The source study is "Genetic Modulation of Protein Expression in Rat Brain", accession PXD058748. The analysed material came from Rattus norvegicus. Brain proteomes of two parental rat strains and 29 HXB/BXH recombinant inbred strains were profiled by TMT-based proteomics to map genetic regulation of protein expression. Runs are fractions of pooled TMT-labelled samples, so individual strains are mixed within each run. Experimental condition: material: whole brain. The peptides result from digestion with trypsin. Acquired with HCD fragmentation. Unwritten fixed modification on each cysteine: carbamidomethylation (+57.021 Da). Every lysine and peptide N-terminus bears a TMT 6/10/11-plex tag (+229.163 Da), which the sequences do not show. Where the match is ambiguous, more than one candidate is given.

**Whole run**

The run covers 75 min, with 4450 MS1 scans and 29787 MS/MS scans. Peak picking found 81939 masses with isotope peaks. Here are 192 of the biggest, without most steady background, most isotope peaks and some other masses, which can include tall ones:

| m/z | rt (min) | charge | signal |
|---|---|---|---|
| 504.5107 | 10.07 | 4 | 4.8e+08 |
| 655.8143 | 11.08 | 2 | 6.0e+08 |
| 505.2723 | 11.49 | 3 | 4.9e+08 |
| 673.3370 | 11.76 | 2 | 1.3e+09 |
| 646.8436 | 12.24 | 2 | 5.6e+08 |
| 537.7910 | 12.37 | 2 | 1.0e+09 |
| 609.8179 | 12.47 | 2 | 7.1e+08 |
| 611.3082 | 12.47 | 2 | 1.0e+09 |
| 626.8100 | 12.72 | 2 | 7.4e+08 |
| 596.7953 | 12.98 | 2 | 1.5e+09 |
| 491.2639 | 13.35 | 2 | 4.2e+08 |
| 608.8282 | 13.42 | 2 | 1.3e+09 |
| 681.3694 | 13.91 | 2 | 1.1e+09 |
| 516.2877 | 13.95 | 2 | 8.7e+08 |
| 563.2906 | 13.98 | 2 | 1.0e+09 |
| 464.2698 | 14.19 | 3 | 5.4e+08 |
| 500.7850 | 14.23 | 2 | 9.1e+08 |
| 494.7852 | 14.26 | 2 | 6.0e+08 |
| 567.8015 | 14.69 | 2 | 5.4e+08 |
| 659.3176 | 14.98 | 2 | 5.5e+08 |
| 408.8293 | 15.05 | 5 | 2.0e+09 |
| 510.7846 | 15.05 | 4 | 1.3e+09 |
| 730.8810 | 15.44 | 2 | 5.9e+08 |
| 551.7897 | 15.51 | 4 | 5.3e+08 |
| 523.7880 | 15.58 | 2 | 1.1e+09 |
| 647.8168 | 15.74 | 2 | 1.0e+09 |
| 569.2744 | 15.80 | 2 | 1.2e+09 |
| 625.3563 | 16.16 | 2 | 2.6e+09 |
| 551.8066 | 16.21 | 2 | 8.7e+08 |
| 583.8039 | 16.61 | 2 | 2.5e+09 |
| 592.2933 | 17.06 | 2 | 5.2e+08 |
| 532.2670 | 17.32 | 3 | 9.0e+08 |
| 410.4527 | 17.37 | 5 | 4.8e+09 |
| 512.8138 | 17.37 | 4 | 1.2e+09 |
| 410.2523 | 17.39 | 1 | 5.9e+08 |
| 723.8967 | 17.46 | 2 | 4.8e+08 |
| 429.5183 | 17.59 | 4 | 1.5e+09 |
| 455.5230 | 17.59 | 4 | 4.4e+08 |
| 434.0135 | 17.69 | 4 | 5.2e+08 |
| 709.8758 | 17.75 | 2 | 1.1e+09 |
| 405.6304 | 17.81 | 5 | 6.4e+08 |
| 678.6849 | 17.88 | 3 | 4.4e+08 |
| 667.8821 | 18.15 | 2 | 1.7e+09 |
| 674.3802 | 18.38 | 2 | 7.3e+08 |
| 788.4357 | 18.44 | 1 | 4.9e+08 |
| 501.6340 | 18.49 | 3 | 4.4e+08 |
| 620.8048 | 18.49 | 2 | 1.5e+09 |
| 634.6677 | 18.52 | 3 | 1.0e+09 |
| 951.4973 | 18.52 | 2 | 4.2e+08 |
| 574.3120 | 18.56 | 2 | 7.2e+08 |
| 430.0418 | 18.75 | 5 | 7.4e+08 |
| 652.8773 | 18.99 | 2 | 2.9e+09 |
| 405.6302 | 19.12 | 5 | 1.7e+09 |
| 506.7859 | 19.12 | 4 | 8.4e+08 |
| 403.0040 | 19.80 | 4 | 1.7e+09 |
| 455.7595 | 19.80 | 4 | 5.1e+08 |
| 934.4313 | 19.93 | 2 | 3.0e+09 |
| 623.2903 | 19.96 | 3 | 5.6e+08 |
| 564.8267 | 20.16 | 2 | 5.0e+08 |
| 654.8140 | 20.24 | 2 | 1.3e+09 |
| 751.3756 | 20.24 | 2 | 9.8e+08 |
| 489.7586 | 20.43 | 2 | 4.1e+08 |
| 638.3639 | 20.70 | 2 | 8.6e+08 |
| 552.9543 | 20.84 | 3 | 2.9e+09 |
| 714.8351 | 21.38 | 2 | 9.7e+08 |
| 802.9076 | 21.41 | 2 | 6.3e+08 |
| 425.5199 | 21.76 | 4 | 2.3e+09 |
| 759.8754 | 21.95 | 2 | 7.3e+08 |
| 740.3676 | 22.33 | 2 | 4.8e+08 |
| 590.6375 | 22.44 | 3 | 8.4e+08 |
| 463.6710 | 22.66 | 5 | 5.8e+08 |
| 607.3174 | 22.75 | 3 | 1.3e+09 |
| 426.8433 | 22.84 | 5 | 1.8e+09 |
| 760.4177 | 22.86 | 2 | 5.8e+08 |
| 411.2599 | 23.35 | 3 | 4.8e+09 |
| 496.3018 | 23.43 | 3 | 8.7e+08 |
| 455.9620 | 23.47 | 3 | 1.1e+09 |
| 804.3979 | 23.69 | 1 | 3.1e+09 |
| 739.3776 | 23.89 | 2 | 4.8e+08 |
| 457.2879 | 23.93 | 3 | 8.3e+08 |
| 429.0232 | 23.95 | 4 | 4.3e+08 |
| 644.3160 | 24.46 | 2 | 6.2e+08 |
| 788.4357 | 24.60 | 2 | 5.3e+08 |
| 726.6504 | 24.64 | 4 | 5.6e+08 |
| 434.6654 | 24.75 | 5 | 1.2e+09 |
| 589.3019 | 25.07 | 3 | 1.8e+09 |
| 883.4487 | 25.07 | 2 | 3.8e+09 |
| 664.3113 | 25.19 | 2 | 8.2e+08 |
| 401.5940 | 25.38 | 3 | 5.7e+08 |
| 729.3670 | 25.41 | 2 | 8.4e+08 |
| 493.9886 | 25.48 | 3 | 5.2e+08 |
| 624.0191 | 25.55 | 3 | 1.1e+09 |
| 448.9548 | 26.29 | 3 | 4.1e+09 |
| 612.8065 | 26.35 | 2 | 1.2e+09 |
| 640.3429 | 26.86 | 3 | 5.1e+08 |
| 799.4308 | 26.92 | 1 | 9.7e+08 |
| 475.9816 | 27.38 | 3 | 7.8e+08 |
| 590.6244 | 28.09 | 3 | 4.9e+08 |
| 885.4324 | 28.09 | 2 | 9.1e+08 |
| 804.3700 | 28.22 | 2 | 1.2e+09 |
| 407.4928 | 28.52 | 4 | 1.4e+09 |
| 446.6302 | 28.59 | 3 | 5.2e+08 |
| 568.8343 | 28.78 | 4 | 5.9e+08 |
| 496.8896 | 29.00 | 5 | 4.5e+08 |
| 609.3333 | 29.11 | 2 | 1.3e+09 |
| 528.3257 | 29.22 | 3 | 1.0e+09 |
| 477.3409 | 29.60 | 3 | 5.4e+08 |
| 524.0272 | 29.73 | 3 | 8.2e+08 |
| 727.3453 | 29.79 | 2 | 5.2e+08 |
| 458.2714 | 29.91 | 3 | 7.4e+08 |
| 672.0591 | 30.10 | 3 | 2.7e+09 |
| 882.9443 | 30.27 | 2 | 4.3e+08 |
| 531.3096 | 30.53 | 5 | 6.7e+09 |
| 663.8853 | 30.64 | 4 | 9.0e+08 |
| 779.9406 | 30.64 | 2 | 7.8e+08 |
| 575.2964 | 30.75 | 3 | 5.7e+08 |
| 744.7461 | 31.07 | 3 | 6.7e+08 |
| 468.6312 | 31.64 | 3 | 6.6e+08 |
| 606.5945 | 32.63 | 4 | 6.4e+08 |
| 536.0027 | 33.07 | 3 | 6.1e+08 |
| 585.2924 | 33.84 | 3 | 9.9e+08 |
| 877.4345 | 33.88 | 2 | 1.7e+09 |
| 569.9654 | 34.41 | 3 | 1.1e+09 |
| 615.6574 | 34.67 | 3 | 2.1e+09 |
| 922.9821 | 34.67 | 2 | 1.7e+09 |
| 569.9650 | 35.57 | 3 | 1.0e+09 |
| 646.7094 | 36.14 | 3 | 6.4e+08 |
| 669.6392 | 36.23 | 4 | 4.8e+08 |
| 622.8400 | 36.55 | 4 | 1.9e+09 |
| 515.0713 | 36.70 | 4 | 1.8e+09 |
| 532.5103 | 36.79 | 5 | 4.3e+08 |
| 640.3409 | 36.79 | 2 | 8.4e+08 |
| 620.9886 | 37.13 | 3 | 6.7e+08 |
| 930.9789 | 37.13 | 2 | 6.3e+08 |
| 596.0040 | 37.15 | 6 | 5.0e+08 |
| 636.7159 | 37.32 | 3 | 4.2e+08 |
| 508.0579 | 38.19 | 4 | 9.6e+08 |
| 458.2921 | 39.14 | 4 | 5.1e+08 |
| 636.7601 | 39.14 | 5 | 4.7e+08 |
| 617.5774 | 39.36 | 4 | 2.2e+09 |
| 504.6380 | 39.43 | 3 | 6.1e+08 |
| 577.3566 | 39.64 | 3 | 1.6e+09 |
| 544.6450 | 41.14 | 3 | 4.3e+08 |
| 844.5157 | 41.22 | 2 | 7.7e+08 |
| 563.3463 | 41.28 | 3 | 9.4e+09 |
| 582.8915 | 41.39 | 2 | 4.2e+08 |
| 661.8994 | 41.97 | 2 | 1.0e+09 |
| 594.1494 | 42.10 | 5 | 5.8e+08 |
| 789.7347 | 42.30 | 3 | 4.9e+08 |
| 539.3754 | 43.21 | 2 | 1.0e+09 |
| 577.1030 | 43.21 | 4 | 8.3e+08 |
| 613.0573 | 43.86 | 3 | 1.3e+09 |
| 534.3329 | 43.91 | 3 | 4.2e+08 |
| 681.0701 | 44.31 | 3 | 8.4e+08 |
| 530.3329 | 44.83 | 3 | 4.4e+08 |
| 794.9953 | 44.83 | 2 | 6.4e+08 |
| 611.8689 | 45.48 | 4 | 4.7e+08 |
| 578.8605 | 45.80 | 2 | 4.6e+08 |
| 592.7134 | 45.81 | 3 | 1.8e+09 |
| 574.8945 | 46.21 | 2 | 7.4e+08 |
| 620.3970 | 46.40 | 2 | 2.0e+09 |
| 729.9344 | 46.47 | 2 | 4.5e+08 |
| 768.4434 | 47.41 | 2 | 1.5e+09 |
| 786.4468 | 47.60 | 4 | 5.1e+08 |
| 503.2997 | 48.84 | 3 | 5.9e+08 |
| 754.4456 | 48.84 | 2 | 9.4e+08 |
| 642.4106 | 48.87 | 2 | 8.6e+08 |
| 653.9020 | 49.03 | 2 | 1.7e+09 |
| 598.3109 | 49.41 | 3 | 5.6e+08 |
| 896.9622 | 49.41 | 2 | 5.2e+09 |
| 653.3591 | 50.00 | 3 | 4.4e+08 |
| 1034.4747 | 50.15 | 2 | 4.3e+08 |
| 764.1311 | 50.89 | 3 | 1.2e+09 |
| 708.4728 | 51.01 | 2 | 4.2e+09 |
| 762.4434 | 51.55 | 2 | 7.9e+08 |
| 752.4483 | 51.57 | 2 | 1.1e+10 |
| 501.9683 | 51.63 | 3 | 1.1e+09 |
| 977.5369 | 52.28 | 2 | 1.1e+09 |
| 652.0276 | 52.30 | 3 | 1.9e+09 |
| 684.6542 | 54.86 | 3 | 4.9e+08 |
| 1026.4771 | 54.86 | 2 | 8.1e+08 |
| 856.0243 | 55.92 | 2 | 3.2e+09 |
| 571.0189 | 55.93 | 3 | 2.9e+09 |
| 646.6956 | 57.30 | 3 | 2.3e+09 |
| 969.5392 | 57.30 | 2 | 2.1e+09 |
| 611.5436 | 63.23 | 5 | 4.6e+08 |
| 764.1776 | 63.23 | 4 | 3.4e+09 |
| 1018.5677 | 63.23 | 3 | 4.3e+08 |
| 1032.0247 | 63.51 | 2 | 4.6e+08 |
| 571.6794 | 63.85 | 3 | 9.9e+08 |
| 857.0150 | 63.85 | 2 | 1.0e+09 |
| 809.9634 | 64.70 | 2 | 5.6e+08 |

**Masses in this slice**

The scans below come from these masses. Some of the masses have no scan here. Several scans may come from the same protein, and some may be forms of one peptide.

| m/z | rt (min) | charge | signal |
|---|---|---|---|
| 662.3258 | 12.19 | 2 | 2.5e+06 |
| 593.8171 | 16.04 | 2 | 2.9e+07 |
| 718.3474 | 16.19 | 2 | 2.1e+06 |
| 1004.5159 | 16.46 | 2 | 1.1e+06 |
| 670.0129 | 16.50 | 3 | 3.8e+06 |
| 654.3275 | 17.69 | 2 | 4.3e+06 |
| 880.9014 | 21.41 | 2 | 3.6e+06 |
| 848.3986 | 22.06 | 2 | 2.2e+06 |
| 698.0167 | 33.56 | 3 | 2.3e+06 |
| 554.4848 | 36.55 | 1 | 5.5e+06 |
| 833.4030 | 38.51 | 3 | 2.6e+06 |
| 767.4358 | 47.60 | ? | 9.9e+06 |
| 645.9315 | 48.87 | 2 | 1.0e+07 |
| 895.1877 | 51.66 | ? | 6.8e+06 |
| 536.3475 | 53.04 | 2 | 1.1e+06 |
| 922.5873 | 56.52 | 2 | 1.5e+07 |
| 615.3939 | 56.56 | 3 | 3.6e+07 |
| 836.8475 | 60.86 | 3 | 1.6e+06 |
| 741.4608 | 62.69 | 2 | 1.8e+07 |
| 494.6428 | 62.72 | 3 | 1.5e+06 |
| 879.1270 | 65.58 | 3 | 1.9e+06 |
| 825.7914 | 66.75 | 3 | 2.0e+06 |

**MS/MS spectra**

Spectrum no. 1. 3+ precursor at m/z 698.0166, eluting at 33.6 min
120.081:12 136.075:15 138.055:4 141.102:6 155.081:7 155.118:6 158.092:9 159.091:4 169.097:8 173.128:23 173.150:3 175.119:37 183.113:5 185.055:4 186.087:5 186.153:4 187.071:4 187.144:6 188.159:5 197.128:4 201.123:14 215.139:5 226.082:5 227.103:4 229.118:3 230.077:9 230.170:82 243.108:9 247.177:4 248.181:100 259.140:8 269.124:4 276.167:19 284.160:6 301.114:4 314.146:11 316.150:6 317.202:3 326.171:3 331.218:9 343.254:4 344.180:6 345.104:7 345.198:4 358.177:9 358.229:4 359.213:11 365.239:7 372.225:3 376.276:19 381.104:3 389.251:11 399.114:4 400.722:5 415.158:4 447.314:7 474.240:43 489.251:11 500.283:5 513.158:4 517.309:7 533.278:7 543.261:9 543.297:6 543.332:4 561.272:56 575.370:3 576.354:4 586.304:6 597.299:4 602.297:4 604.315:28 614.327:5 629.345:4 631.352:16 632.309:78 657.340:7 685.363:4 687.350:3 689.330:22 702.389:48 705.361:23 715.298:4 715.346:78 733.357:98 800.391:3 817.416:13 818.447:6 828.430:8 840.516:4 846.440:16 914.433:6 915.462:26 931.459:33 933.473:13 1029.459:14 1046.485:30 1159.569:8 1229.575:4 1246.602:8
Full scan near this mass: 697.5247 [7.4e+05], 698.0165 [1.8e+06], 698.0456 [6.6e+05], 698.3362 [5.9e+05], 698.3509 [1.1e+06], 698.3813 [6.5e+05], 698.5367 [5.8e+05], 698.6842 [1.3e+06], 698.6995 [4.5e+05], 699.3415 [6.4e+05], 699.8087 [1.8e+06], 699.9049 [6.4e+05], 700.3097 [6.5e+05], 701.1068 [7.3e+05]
Peptide call: EDSATISLDNDANQITR [99%]
Protein: Similar to CG31653-PA, isoform CRA_a (Bltp3b, A6IFS5)
Identified fragments: 733.357 b5+; 230.170 intact tag; 715.346 b5-H2O+; 632.309 b4+; 561.272 b3+; 702.389 y6+; 474.240 b2+; 175.119 y1+; 931.459 y8+; 1046.485 y9+; 604.315 a4+; 915.462 b7-H2O+; 173.128 internal IS-CO; 705.361 a5+; 276.167 y2+; 846.440 b6+; 631.352 y5+; 201.123 internal IS; 1029.459 y9-NH3+; 817.416 y7+; 933.473 b7+; 359.213 b1+; 389.251 y3+; 314.146 internal ANQ; 331.218 a1+; 158.092 y1-NH3+; 243.108 internal NQ; 543.261 b3-H2O+; 230.077 internal DN; 828.430 b6-H2O+; 259.140 y2-NH3+; 1246.602 y11+; 1159.569 y10+; 345.104 internal DND; 533.278 a3+; 517.309 y4+; 187.144 internal TI-CO; 818.447 a6+; 316.150 internal SLD; 914.433 y8-NH3+; 186.087 internal AN; 183.113 internal IS-H2O; 614.327 y5-NH3+; 215.139 internal TI; 500.283 y4-NH3+; 187.071 internal DA; 197.128 internal TI-H2O; 415.158 internal NDAN; 1229.575 y11-NH3+; 301.114 internal NDA; 685.363 y6-NH3+; 800.391 y7-NH3+; 229.118 internal LD; 372.225 y3-NH3+

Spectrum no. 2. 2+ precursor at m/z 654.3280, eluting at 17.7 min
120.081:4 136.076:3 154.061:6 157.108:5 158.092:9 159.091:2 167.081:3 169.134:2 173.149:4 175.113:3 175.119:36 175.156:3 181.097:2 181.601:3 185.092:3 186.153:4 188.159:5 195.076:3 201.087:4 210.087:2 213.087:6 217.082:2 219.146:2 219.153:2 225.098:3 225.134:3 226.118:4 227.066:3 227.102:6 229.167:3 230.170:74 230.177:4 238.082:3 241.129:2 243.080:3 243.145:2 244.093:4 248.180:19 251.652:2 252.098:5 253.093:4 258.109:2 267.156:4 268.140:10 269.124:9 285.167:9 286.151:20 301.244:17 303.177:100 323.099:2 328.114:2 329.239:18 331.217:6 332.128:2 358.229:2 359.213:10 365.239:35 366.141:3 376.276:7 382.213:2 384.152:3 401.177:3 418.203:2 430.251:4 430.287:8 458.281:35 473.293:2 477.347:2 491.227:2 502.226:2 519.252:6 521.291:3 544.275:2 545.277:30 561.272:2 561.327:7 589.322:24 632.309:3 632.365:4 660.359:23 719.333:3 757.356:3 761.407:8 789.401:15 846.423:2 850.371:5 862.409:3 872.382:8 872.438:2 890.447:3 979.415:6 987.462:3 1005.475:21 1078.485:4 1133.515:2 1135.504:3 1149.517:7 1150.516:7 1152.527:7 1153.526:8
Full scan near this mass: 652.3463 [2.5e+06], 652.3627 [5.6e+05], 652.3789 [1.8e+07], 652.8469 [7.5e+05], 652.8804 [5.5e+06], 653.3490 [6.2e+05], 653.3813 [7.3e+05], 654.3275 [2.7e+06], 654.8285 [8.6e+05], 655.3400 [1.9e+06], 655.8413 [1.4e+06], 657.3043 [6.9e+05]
Peptide call: VEMAETDQR [99%]
Protein: Ubiquitin carboxyl-terminal hydrolase 47 (Usp47, A0A8I6A571)
Identified fragments: 303.177 y2+; 230.170 intact tag; 175.119 y1+; 458.281 b2+; 589.322 b3+; 660.359 b4+; 1005.475 b7+; 286.151 y2-NH3+; 329.239 b1+; 301.244 a1+; 789.401 b5+; 285.167 y2-H2O+; 158.092 y1-NH3+; 430.287 a2+; 761.407 a5+; 561.327 a3+; 979.415 y8+; 519.252 y4+; 850.371 y7+; 157.108 y1-H2O+; 244.093 internal DQ; 632.365 a4+; 201.087 internal AE; 890.447 b6+; 987.462 b7-H2O+; 719.333 y6+; 401.177 y3-NH3+; 872.438 b6-H2O+; 332.128 internal EMA; 217.082 internal TD; 502.226 y4-NH3+; 418.203 y3+

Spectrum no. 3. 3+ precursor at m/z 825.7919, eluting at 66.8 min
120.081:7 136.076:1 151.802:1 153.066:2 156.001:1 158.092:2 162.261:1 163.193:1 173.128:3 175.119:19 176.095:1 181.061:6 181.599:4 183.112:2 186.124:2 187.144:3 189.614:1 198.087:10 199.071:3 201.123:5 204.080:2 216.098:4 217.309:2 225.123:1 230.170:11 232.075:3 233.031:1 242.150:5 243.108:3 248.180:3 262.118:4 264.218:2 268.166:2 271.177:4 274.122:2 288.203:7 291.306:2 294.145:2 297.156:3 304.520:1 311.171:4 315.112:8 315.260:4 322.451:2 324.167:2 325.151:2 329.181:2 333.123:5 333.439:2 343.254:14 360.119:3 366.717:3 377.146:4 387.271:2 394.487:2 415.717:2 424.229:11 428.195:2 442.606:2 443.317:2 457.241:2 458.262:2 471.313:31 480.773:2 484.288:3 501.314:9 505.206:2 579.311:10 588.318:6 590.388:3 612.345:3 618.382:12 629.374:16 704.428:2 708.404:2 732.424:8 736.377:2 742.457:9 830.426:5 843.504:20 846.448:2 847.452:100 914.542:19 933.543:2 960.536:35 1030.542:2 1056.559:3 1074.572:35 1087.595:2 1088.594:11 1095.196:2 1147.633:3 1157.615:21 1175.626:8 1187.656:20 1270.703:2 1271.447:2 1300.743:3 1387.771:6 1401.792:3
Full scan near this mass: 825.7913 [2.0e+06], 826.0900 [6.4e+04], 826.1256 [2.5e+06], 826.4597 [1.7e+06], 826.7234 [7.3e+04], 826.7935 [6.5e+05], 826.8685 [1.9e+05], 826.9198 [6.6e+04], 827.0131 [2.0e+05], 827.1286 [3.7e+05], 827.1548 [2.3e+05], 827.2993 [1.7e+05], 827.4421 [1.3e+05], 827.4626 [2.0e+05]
Peptide call: IQFNDLQSLLCATLQNVLR [99%]
Protein: a variant or close relative of Importin subunit beta-1 (Kpnb1, P52296)
Identified fragments: 847.452 b5+; 1074.572 y9+; 960.536 b6+; 471.313 b2+; 1157.615 b8-H2O+; 843.504 y7+; 1187.656 y10+; 175.119 y1+; 914.542 y8+; 629.374 y5+; 343.254 b1+; 618.382 b3+; 230.170 intact tag; 1088.594 b7+; 198.087 internal QS-H2O; 742.457 y6+; 501.314 y4+; 315.112 internal CAT-H2O; 1175.626 b8+; 732.424 b4+; 288.203 y2+; 120.081 imm(F); 1387.771 y12+; 830.426 b5-NH3+; 242.150 internal LQ; 201.123 internal SL; 333.123 internal CAT; 271.177 y2-NH3+; 311.171 internal LQS-H2O; 377.146 internal FND; 216.098 internal QS; 315.260 a1+; 262.118 internal FN; 232.075 internal CA; 173.128 internal SL-CO; 1300.743 y11+; 243.108 internal QN; 1147.633 a8+; 590.388 a3+; 1056.559 y9-H2O+; 612.345 y5-NH3+; 1401.792 b10+; 484.288 y4-NH3+; 158.092 y1-NH3+; 387.271 y3+; 704.428 a4+; 183.112 internal SL-H2O; 204.080 internal CA-CO; 274.122 internal LC; 505.206 internal QFND; 1270.703 b9-H2O+; 329.181 internal LQS; 457.241 internal TLQN; 443.317 a2+

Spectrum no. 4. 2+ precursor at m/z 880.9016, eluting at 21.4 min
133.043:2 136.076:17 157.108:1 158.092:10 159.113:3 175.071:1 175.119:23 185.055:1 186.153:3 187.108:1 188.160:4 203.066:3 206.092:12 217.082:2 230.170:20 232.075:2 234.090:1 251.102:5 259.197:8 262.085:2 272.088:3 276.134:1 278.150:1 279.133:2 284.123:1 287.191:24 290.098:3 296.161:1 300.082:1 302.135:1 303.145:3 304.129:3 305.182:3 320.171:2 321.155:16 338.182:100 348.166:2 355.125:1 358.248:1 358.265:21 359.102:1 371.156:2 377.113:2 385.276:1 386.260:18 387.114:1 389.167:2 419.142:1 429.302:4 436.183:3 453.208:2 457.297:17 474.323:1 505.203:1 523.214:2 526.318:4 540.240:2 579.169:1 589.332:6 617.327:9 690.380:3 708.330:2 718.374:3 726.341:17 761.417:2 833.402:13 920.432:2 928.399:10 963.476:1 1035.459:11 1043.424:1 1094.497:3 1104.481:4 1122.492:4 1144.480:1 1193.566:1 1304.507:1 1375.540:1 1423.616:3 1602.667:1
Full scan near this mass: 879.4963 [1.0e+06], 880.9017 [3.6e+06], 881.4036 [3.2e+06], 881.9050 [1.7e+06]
Peptide call: GVACTDSDSVSDYR [99%]
Protein: Similar to CG31653-PA, isoform CRA_a (Bltp3b, A6IFS5)
Identified fragments: 338.182 y2+; 287.191 b1+; 175.119 y1+; 358.265 a2+; 230.170 intact tag; 386.260 b2+; 726.341 y6+; 136.076 imm(Y); 457.297 b3+; 321.155 y2-NH3+; 833.402 b6+; 1035.459 b8+; 928.399 y8+; 158.092 y1-NH3+; 617.327 b4+; 259.197 a1+; 589.332 a4+; 1104.481 b9-H2O+; 1122.492 b9+; 429.302 a3+; 436.183 y3-NH3+; 690.380 a5+; 1423.616 b12+; 290.098 internal SDS; 203.066 internal DS; 718.374 b5+; 272.088 internal SDS-H2O; 1094.497 a9+; 159.113 internal SV-CO; 377.113 internal CTD; 523.214 y4-NH3+; 232.075 internal AC; 708.330 y6-H2O+; 389.167 internal SDSV; 262.085 internal CT; 320.171 y2-H2O+; 920.432 b7+; 133.043 imm(C(cam)); 217.082 internal TD; 453.208 y3+; 540.240 y4+; 284.123 internal DSV-H2O; 157.108 y1-H2O+; 1375.540 y12+; 187.108 internal SV; 359.102 internal CTD-H2O; 175.071 internal DS-CO; 234.090 internal CT-CO; 419.142 internal TDSD; 302.135 internal DSV; 1043.424 y9+; 1304.507 y11+; 185.055 internal DS-H2O; 1144.480 y10+

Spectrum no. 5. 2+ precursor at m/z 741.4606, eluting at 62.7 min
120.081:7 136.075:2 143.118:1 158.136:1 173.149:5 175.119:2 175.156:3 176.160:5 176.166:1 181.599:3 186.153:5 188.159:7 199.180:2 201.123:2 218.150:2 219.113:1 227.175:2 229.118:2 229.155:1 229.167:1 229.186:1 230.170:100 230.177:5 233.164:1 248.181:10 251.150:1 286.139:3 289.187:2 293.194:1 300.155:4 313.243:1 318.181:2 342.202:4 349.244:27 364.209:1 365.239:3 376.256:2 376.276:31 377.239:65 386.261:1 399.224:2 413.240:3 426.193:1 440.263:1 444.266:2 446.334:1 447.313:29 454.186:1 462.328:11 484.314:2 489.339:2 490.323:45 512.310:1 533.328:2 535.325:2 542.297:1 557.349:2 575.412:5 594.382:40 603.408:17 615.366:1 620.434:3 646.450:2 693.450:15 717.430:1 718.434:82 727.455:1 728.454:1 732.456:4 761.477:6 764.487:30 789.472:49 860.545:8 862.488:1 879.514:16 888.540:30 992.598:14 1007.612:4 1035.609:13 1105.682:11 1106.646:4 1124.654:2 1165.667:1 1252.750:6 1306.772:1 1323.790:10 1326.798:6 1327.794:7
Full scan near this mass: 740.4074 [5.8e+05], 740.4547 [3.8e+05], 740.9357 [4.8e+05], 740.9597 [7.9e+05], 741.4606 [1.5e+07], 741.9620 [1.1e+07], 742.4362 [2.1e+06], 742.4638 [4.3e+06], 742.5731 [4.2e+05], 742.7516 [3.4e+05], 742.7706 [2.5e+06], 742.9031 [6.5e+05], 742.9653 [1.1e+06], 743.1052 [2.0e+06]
Peptide call: FLLDAVFAK [99%]
Protein: Ubiquitin carboxyl-terminal hydrolase 47 (Usp47, A0A8I6A571)
Identified fragments: 230.170 intact tag; 718.434 b4+; 377.239 b1+; 789.472 b5+; 490.323 b2+; 594.382 y3+; 376.276 y1+; 764.487 y5+; 888.540 b6+; 447.313 y2+; 349.244 a1+; 603.408 b3+; 879.514 y6+; 693.450 y4+; 992.598 y7+; 1035.609 b7+; 1105.682 y8+; 462.328 a2+; 860.545 a6+; 120.081 imm(F); 761.477 a5+; 575.412 a3+; 1106.646 b8+; 342.202 internal LLD; 300.155 internal LDA; 1007.612 a7+; 732.456 prec-H2O++; 286.139 internal DAV; 413.240 internal LLDA; 229.118 internal LD; 399.224 internal LDAV; 199.180 internal LL-CO; 201.123 internal LD-CO; 318.181 internal AVF; 227.175 internal LL; 862.488 y6-NH3+; 440.263 y6++; 219.113 internal FA

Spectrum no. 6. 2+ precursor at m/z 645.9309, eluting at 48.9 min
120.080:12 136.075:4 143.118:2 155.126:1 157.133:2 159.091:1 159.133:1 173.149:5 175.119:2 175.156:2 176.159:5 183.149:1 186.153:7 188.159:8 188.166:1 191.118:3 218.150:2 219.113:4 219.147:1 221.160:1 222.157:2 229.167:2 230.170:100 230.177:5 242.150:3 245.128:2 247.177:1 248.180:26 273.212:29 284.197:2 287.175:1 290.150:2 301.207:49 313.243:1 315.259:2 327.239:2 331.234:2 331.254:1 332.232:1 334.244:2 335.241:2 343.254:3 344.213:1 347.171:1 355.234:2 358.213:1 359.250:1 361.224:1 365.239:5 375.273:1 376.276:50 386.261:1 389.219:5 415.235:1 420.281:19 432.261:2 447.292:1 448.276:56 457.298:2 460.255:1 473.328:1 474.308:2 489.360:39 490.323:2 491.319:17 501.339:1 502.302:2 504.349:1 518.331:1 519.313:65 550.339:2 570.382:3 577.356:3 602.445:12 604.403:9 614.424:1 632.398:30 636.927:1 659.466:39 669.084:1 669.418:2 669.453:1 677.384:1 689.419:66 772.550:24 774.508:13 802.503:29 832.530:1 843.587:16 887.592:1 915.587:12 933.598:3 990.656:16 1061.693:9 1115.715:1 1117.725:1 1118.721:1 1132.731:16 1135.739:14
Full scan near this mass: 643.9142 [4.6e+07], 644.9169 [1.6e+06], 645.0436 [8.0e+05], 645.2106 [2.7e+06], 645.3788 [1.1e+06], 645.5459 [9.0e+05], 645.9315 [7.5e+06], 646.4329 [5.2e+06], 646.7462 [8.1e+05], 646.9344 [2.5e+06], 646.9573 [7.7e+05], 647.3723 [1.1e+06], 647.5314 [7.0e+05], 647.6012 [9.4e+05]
Peptide call: AFALGILK [99%]
Protein: N-alpha-acetyltransferase 35, NatC auxiliary subunit (Naa35, Q6DKG0)
Identified fragments: 230.170 intact tag; 689.419 b5+; 519.313 b3+; 448.276 b2+; 376.276 y1+; 301.207 b1+; 489.360 y2+; 659.466 y4+; 632.398 b4+; 802.503 b6+; 273.212 a1+; 772.550 y5+; 420.281 a2+; 491.319 a3+; 990.656 y7+; 843.587 y6+; 774.508 a6+; 602.445 y3+; 120.080 imm(F); 915.587 b7+; 604.403 a4+; 389.219 internal FALG; 219.113 internal FA; 191.118 internal FA-CO; 242.150 internal ALG; 355.234 internal ALGI; 284.197 internal LGI; 887.592 a7+; 636.927 prec-H2O++; 359.250 y1-NH3+

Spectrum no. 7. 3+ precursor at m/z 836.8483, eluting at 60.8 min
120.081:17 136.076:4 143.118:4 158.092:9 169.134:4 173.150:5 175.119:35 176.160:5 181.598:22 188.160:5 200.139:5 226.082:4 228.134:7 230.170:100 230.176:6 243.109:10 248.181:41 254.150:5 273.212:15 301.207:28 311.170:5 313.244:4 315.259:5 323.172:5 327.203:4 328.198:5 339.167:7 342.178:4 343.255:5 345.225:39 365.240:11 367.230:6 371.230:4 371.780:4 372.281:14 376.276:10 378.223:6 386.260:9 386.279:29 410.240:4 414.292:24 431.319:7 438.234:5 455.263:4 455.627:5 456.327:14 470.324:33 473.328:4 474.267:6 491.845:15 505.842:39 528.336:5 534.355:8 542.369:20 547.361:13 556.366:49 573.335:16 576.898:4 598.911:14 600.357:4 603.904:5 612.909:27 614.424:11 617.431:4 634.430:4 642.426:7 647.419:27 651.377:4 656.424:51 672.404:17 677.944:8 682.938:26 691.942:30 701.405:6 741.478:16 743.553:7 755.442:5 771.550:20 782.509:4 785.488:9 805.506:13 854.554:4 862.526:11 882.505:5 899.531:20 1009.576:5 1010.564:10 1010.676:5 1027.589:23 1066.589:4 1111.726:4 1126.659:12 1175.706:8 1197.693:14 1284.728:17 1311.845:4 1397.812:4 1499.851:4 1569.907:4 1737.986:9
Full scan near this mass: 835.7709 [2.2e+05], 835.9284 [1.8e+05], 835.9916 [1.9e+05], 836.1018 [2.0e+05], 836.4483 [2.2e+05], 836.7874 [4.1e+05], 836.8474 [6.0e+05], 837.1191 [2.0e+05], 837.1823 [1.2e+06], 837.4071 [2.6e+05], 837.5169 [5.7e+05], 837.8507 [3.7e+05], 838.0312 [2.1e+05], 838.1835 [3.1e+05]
Peptide call: ALKPAATLSAVQNLVVEGLR [99%]
Protein: AMSH-like protease (Stambpl1, M0RA63)
Identified fragments: 230.170 intact tag; 656.424 b9++; 556.366 b7++; 345.225 y3+; 505.842 b6++; 175.119 y1+; 470.324 b5++; 691.942 b10++; 386.279 b3++; 301.207 b1+; 647.419 b9-H2O++; 612.909 b8++; 682.938 b10-H2O++; 414.292 b2+; 1027.589 y9+; 771.550 b3+; 899.531 y8+; 672.404 y6+; 1284.728 y12+; 573.335 y5+; 741.478 b11++; 273.212 a1+; 1197.693 y11+; 805.506 b12++; 547.361 b7-H2O++; 1126.659 y10+; 862.526 b13++; 243.109 internal QN; 1010.564 y9-NH3+; 785.488 y7+; 158.092 y1-NH3+; 1737.986 y17+; 228.134 internal VQ; 743.553 a3+; 474.267 y4+; 200.139 internal VQ-CO; 1009.576 y9-H2O+; 603.904 b8-H2O++; 328.198 y3-NH3+; 1010.676 b6+; 882.505 y8-NH3+; 455.263 internal VQNL; 342.178 internal VQN; 1397.812 y13+; 1111.726 b7+; 327.203 internal NLV; 1311.845 b9+; 1569.907 y15+; 371.230 internal LSAV

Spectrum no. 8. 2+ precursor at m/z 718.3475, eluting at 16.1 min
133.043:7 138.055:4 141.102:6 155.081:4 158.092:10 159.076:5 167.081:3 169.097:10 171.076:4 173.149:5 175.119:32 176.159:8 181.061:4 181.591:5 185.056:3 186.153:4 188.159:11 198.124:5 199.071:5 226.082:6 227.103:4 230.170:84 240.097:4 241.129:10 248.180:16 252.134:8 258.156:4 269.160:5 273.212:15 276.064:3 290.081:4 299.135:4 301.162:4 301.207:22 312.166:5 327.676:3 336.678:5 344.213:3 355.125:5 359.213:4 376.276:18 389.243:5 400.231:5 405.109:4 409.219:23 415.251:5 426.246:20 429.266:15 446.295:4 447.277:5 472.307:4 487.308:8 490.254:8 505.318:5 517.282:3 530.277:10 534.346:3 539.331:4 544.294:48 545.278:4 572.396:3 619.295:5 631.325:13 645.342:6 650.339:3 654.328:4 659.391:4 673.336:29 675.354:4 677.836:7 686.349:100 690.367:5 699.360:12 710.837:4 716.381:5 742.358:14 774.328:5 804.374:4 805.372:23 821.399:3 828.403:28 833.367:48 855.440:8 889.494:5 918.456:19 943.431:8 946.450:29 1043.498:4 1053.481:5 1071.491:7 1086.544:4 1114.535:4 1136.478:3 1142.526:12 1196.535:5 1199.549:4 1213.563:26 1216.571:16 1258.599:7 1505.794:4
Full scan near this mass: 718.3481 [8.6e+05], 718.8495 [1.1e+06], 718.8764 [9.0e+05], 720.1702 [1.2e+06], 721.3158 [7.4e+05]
Peptide call: AQDECLPAM(ox)R [99%]
Protein: Histidine-rich glycoprotein (Hrg, Q99PS8)
Identified fragments: 686.349 prec-CH4SO++; 230.170 intact tag; 833.367 b5+; 544.294 b3+; 175.119 y1+; 673.336 b4+; 946.450 b6+; 828.403 y7-CH4SO+; 805.372 a5+; 301.207 b1+; 426.246 y4-CH4SO+; 918.456 a6+; 273.212 a1+; 429.266 b2+; 699.360 y6-CH4SO+; 158.092 y1-NH3+; 943.431 y8-CH4SO+; 1071.491 y9-CH4SO+; 133.043 imm(C(cam)); 645.342 a4+; 1043.498 b7+; 1114.535 b8+; 258.156 y2-CH4SO+; 405.109 internal DEC; 539.331 y5-CH4SO+; 1086.544 a8+

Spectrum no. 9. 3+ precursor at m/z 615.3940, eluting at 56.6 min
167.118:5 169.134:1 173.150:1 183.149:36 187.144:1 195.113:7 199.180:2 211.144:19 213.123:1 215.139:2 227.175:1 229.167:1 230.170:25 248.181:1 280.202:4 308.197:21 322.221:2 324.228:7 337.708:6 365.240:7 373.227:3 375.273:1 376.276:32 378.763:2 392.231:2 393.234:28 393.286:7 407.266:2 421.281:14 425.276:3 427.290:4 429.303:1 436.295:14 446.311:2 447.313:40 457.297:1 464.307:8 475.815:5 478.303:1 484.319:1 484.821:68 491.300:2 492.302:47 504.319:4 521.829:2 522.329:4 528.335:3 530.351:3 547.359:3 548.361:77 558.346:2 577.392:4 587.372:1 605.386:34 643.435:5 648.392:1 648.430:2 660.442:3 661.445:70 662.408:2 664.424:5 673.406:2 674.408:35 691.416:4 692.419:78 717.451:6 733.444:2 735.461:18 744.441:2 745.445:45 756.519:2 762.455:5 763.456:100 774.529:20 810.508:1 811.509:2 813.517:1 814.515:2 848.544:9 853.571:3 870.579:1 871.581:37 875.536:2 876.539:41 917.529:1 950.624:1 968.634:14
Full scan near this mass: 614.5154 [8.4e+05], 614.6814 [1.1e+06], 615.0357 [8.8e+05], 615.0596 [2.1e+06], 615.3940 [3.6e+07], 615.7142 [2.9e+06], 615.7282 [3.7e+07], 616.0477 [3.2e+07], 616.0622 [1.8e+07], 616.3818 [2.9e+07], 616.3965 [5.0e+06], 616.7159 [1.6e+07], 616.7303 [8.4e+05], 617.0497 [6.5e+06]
Peptide call: YVISAIPPILTAK [99%]
Protein: Amine oxidase [flavin-containing] A (Maoa, P21396)
Identified fragments: 763.456 b5+; 692.419 b4+; 548.361 y3+; 661.445 y4+; 484.821 y7++; 492.302 b2+; 745.445 b5-H2O+; 876.539 b6+; 447.313 y2+; 871.581 y6+; 183.149 internal IP-CO; 674.408 b4-H2O+; 605.386 b3+; 376.276 y1+; 393.234 b1+; 230.170 intact tag; 308.197 internal IPP; 774.529 y5+; 211.144 internal IP; 735.461 a5+; 421.281 internal IPPI; 436.295 y6++; 968.634 y7+; 848.544 a6+; 464.307 a2+; 365.240 a1+; 324.228 internal PIL; 195.113 internal PP; 643.435 y4-H2O+; 475.815 y7-H2O++; 664.424 a4+; 167.118 internal PP-CO; 577.392 a3+; 427.290 y6-H2O++; 522.329 internal PPILT; 530.351 y3-H2O+; 853.571 y6-H2O+; 425.276 internal PILT; 199.180 internal IL-CO; 378.763 y5-H2O++; 322.221 y4-H2O++; 756.519 y5-H2O+; 215.139 internal LT; 227.175 internal IL; 950.624 y7-H2O+; 187.144 internal LT-CO; 429.303 y2-H2O+; 587.372 b3-H2O+

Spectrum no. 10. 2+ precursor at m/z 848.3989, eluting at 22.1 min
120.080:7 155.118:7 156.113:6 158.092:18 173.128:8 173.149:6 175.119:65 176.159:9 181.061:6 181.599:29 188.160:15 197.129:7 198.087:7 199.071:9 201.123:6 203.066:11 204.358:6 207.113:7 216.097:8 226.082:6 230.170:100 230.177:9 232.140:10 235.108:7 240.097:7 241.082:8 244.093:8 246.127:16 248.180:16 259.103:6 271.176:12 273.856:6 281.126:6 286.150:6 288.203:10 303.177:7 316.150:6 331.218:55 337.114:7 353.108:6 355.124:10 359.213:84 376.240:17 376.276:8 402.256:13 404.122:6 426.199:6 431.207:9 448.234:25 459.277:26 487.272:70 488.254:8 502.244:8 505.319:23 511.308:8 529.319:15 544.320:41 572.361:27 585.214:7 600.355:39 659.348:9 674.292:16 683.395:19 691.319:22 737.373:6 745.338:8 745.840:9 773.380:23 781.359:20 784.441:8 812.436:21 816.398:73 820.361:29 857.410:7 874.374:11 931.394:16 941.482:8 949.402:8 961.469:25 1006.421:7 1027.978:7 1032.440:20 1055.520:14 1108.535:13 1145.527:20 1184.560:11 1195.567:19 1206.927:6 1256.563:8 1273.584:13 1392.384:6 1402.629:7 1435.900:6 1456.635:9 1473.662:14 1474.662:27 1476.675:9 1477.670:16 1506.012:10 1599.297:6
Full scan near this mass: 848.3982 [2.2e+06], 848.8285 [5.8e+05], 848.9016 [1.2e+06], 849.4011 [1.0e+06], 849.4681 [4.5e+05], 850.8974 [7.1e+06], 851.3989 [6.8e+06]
Peptide call: EQLM(ox)EENECLR [99%]
Protein: Similar to CG31653-PA, isoform CRA_a (Bltp3b, A6IFS5)
Identified fragments: 230.170 intact tag; 359.213 b1+; 816.398 prec-CH4SO++; 487.272 b2+; 175.119 y1+; 331.218 a1+; 600.355 b3+; 820.361 y6+; 572.361 a3+; 459.277 a2+; 448.234 y3+; 691.319 y5+; 812.436 b5-CH4SO+; 1032.440 y8-CH4SO+; 1145.527 y9-CH4SO+; 683.395 b4-CH4SO+; 158.092 y1-NH3+; 931.394 y7-H2O+; 674.292 y5-NH3+; 1055.520 b7-CH4SO+; 1273.584 y10-CH4SO+; 271.176 y2-NH3+; 1184.560 b8-CH4SO+; 288.203 y2+; 431.207 y3-NH3+; 949.402 y7+; 941.482 b6-CH4SO+; 404.122 internal NEC

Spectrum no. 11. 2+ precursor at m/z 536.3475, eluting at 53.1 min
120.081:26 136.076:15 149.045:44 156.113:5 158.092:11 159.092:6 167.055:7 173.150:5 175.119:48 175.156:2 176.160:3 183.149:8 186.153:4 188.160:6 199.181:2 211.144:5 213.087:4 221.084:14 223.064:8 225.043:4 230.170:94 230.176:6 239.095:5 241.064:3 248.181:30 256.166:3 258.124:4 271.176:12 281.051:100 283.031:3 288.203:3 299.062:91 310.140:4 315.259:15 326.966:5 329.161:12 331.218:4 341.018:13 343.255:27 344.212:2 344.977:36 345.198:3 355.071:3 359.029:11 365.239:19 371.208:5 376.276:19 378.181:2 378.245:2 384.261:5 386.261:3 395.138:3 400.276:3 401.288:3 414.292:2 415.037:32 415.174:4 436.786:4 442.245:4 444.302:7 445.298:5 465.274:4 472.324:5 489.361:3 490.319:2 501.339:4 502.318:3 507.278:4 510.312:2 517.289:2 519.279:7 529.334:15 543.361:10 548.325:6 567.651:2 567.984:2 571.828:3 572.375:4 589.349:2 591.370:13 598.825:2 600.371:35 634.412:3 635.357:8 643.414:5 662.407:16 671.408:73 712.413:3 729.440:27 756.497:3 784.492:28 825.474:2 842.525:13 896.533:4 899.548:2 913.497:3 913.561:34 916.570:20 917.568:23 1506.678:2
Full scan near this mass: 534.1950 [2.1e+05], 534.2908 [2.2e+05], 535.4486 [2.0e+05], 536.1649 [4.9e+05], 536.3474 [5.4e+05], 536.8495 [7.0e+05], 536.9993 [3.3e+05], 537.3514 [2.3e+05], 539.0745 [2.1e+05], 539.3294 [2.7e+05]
Peptide call: LWAALLR [99%]
Protein: Pseudouridylate synthase 1 homolog (Pus1, Q4KM92)
Identified fragments: 230.170 intact tag; 671.408 b4+; 175.119 y1+; 600.371 b3+; 784.492 b5+; 343.255 b1+; 729.440 y6+; 315.259 a1+; 529.334 b2+; 271.176 y2-NH3+; 329.161 internal WAA; 158.092 y1-NH3+; 543.361 y5+; 159.092 imm(W); 384.261 y3-NH3+; 472.324 y4+; 643.414 a4+; 501.339 a2+; 572.375 a3+; 442.245 internal WAAL; 756.497 a5+; 256.166 internal AAL; 288.203 y2+; 712.413 y6-NH3+; 401.288 y3+

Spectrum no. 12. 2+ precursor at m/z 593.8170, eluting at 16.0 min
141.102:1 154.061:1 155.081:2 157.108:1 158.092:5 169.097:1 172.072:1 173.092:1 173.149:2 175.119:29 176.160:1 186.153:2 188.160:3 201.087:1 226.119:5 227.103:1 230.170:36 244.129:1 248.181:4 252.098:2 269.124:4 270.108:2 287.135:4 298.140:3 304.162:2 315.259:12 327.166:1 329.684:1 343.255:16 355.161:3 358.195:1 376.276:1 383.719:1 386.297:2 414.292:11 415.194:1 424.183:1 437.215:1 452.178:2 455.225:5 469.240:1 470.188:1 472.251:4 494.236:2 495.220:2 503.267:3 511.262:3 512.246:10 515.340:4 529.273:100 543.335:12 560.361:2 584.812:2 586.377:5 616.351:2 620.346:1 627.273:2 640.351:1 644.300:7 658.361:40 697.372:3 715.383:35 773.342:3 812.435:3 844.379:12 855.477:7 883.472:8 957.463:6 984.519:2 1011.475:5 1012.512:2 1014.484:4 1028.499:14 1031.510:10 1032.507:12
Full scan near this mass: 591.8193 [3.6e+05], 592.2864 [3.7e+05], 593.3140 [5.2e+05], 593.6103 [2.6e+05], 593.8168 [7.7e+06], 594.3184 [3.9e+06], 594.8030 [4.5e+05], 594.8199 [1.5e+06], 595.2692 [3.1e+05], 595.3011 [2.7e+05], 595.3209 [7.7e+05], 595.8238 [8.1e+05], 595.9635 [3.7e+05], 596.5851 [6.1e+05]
Peptide call: LAEDGPAER [99%]
Protein: Membrane-associated guanylate kinase, WW and PDZ domain-containing protein 1 (Magi1, Q4L1J4)
Identified fragments: 529.273 y5+; 658.361 b4+; 230.170 intact tag; 715.383 b5+; 175.119 y1+; 343.255 b1+; 844.379 y8+; 543.335 b3+; 315.259 a1+; 414.292 b2+; 512.246 y5-NH3+; 883.472 b7+; 644.300 y6+; 855.477 a7+; 226.119 internal GPA; 455.225 y4-NH3+; 158.092 y1-NH3+; 472.251 y4+; 287.135 y2-NH3+; 515.340 a3+; 812.435 b6+; 355.161 internal GPAE; 697.372 b5-H2O+; 773.342 y7+; 298.140 internal PAE; 511.262 y5-H2O+; 386.297 a2+; 304.162 y2+; 1012.512 b8+; 155.081 internal GP; 984.519 a8+; 627.273 y6-NH3+; 584.812 prec-H2O++; 270.108 internal DGP; 169.097 internal PA; 640.351 b4-H2O+; 141.102 internal PA-CO; 201.087 internal AE; 157.108 y1-H2O+; 173.092 internal AE-CO

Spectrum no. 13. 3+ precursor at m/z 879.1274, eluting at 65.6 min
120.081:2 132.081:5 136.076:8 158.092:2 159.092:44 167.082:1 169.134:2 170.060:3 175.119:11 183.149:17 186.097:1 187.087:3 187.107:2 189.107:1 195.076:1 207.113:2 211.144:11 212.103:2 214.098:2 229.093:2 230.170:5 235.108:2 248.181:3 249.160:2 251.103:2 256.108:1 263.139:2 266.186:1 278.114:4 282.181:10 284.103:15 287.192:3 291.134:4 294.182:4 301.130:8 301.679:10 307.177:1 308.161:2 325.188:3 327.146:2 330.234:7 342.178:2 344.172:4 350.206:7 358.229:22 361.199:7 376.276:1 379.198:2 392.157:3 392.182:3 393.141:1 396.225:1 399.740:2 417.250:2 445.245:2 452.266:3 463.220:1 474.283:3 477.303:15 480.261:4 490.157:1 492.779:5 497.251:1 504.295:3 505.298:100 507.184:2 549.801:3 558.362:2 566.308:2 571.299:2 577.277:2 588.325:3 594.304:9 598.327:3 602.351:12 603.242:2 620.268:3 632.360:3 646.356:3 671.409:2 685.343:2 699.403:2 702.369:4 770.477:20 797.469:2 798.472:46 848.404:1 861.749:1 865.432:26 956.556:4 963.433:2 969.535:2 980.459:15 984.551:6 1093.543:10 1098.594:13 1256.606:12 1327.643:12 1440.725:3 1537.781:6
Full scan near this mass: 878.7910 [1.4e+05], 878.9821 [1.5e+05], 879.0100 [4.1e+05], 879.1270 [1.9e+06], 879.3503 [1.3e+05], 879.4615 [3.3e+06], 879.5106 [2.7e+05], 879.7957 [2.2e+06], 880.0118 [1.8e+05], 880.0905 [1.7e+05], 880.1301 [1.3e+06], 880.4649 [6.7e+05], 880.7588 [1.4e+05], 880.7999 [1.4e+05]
Peptide call: GAFPPVWNPLAYLDYNNLWR [99%]
Protein: Amine oxidase [flavin-containing] A (Maoa, P21396)
Identified fragments: 505.298 b3+; 798.472 b6+; 159.092 imm(W); 865.432 y6+; 358.229 b2+; 770.477 a6+; 183.149 internal PL-CO; 477.303 a3+; 980.459 y7+; 1098.594 b8+; 1256.606 y9+; 1327.643 y10+; 602.351 b4+; 175.119 y1+; 211.144 internal PL; 1093.543 y8+; 282.181 internal PLA; 594.304 internal PPVWN; 301.130 internal WN; 136.076 imm(Y); 330.234 a2+; 361.199 y2+; 984.551 b7+; 1537.781 y12+; 230.170 intact tag; 294.182 internal PPV; 278.114 internal YN; 344.172 y2-NH3+; 480.261 internal PPVW; 956.556 a7+; 702.369 y5+; 1440.725 y11+; 287.192 b1+; 392.182 internal YLD; 588.325 y4+; 325.188 internal NPL; 392.157 internal YNN; 474.283 y3+; 207.113 internal AY-CO; 571.299 y4-NH3+; 671.409 a5+; 229.093 internal NN; 685.343 y5-NH3+; 158.092 y1-NH3+; 445.245 internal PLAY; 120.081 imm(F); 212.103 internal NP; 342.178 internal NNL; 963.433 y7-NH3+; 507.184 internal DYNN; 235.108 internal AY; 699.403 b5+; 497.251 internal PVWN; 393.141 internal DYN; 463.220 internal AYLD; 848.404 y6-NH3+; 396.225 internal NPLA

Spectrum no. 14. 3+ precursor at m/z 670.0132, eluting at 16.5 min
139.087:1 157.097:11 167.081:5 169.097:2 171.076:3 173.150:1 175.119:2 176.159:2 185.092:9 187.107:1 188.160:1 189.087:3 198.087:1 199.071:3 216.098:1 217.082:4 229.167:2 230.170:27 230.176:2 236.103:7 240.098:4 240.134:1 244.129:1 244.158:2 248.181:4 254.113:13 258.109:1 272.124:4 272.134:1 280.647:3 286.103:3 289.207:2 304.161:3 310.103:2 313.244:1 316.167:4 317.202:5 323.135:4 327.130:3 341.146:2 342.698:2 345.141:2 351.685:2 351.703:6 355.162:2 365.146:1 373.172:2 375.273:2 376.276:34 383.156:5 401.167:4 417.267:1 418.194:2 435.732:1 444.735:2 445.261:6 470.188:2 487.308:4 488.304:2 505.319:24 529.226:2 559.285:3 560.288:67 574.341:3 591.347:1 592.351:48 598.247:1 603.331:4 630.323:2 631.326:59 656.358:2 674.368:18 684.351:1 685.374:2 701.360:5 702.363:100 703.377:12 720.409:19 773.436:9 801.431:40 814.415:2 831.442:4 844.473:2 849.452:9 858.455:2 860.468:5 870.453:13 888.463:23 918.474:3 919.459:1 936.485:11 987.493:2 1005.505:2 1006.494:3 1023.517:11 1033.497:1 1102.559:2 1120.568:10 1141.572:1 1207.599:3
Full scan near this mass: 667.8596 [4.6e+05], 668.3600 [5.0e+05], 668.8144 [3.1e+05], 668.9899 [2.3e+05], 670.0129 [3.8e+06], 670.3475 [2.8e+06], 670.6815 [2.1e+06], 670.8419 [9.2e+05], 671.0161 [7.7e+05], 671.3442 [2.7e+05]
Peptide call: SQDAAVSPSSEQSEK [99%]
Protein: Zc3hc1 protein (Zc3hc1, B2RYM6)
Identified fragments: 702.363 b5+; 560.288 b3+; 631.326 b4+; 592.351 y3+; 801.431 b6+; 376.276 y1+; 230.170 intact tag; 505.319 y2+; 888.463 b7+; 720.409 y4+; 674.368 a5+; 254.113 internal SPS-H2O; 870.453 b7-H2O+; 703.377 y4-NH3+; 936.485 y6+; 157.097 internal SP-CO; 1023.517 y7+; 1120.568 y8+; 773.436 a6+; 849.452 y5+; 185.092 internal SP; 445.261 b2+; 351.703 y4-H2O++; 860.468 a7+; 317.202 b1+; 167.081 internal SP-H2O; 272.124 internal SPS; 487.308 y2-H2O+; 217.082 internal SE; 831.442 y5-H2O+; 603.331 a4+; 401.167 internal PSSE; 240.098 internal EQ-H2O; 199.071 internal SE-H2O; 574.341 y3-H2O+; 189.087 internal SE-CO; 1006.494 y7-NH3+; 918.474 y6-H2O+; 327.130 internal SEQ-H2O; 1207.599 y9+; 1005.505 y7-H2O+; 529.226 internal PSSEQ; 169.097 internal VS-H2O; 244.158 y2-H2O++; 345.141 internal SEQ; 1102.559 y8-H2O+; 289.207 a1+; 187.107 internal VS; 417.267 a2+; 198.087 internal QS-H2O; 258.109 internal EQ; 919.459 y6-NH3+; 1141.572 b10-H2O+; 684.351 b5-H2O+; 216.098 internal QS

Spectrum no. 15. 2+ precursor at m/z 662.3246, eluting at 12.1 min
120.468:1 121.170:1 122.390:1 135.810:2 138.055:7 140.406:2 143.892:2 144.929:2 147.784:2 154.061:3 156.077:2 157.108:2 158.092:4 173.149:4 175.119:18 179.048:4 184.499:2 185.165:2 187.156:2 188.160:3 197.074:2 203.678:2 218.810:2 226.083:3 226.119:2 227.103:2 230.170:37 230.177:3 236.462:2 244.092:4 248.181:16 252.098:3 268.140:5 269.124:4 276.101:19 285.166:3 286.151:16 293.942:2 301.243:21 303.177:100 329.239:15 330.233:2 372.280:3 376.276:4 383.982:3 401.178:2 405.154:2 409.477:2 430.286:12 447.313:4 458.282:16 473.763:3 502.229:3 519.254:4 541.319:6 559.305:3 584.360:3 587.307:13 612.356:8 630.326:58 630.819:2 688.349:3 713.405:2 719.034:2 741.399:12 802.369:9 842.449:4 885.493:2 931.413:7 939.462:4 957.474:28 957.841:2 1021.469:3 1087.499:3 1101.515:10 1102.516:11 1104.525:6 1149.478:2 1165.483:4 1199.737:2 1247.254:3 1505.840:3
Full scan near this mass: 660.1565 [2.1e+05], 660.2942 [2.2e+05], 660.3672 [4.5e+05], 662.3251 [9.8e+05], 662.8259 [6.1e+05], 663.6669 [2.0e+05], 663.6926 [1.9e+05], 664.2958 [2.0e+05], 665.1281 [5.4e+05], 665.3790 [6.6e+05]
Against scan 2, this peptide measures about 15.99 Da heavier. Shared peaks include scan 2's b1+, b2+, y1+, y2+ and y4+. Moved by the same mass: scan 2's b7+ to 1021.469.
Peptide call: VEM(ox)AETDQR [99%]
Protein: Ubiquitin carboxyl-terminal hydrolase 47 (Usp47, A0A8I6A571)
Identified fragments: 303.177 y2+; 630.326 prec-CH4SO++; 230.170 intact tag; 957.474 b7-CH4SO+; 301.243 a1+; 175.119 y1+; 458.282 b2+; 286.151 y2-NH3+; 329.239 b1+; 587.307 b3-H2O+; 741.399 b5-CH4SO+; 430.286 a2+; 802.369 y7-CH4SO+; 612.356 b4-CH4SO+; 931.413 y8-CH4SO+; 541.319 b3-CH4SO+; 158.092 y1-NH3+; 842.449 b6-CH4SO+; 519.254 y4+; 1021.469 b7+; 285.166 y2-H2O+; 502.229 y4-NH3+; 401.178 y3-NH3+; 157.108 y1-H2O+

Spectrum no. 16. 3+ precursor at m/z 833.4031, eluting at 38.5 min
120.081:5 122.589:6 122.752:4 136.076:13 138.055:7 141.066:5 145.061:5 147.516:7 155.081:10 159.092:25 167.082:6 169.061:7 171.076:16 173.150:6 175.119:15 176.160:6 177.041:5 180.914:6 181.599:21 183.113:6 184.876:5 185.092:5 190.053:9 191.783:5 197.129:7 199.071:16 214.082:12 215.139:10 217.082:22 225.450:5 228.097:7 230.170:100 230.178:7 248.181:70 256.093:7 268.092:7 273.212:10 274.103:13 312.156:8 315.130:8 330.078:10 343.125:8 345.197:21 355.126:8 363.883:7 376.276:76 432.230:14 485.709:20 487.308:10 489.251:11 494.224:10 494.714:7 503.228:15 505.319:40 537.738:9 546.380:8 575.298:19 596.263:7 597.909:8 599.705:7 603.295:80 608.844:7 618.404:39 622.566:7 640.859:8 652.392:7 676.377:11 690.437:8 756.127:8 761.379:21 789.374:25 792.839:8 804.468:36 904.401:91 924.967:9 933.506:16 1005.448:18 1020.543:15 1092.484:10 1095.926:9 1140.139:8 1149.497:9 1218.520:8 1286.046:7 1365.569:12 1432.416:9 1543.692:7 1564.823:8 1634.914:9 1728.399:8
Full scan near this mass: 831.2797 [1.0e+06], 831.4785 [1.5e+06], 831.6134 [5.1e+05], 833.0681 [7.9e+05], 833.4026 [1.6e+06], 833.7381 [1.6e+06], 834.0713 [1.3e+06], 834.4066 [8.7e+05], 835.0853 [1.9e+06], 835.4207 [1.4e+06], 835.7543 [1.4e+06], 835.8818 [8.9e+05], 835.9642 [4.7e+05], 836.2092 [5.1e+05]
Peptide call: DSGNWDTSGSELSEGELEK [99%]
Protein: Pre-mRNA processing factor 40 homolog A (Prpf40a, A0A8I5ZVY5)
Identified fragments: 230.170 intact tag; 904.401 b6+; 603.295 b4+; 376.276 y1+; 505.319 y2+; 618.404 y3+; 804.468 y5+; 159.092 imm(W); 789.374 b5+; 217.082 internal DT; 345.197 b1+; 761.379 a5+; 575.298 a4+; 1005.448 b7+; 199.071 internal DT-H2O; 933.506 y6+; 1020.543 y7+; 432.230 b2+; 274.103 internal GSE; 1365.569 b11+; 489.251 b3+; 1092.484 b8+; 487.308 y2-H2O+; 1149.497 b9+; 1218.520 b10-H2O+; 256.093 internal GSE-H2O; 145.061 internal SG

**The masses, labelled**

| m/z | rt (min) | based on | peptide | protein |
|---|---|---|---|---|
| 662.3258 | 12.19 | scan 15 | VEM(ox)AETDQR | Usp47 |
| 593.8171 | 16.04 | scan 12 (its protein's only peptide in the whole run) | LAEDGPAER | Magi1 (rests on one peptide) |
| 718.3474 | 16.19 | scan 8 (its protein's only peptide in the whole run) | AQDECLPAM(ox)R | Hrg (rests on one peptide) |
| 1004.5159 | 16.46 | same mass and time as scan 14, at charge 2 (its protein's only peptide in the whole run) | SQDAAVSPSSEQSEK | Zc3hc1 (rests on one peptide) |
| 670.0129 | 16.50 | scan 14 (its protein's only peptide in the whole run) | SQDAAVSPSSEQSEK | Zc3hc1 (rests on one peptide) |
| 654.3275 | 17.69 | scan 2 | VEMAETDQR | Usp47 |
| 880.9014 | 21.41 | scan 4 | GVACTDSDSVSDYR | Bltp3b |
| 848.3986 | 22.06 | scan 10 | EQLM(ox)EENECLR | Bltp3b |
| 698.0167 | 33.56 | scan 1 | EDSATISLDNDANQITR | Bltp3b |
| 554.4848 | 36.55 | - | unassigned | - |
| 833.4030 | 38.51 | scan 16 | DSGNWDTSGSELSEGELEK | Prpf40a |
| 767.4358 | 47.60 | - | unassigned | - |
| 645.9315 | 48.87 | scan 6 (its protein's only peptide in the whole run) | AFALGILK | Naa35 (rests on one peptide) |
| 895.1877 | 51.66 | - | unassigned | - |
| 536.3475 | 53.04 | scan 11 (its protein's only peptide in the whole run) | LWAALLR | Pus1 (rests on one peptide) |
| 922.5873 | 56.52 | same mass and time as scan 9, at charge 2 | YVISAIPPILTAK | Maoa |
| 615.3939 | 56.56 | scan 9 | YVISAIPPILTAK | Maoa |
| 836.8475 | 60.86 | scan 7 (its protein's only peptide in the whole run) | ALKPAATLSAVQNLVVEGLR | Stambpl1 (rests on one peptide) |
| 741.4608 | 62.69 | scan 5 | FLLDAVFAK | Usp47 |
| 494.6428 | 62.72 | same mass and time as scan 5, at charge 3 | FLLDAVFAK | Usp47 |
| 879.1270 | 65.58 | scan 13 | GAFPPVWNPLAYLDYNNLWR | Maoa |
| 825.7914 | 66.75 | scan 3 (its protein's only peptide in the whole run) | IQFNDLQSLLCATLQNVLR | a variant or close relative of Kpnb1 (rests on one peptide) |

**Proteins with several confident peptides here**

- Scans 1, 4 and 10: 3 peptides of Similar to CG31653-PA, isoform CRA_a (Bltp3b, A6IFS5). These scans cover residues 1000-1030 and 1422-1432 of its 1467 residues.
- Scans 2, 5 and 15: 2 peptides of Ubiquitin carboxyl-terminal hydrolase 47 (Usp47, A0A8I6A571). These scans cover residues 483-491 and 1160-1168 of its 1395 residues.
- Scans 9 and 13: 2 peptides of Amine oxidase [flavin-containing] A (Maoa, P21396). These scans cover residues 110-129 and 268-280 of its 526 residues.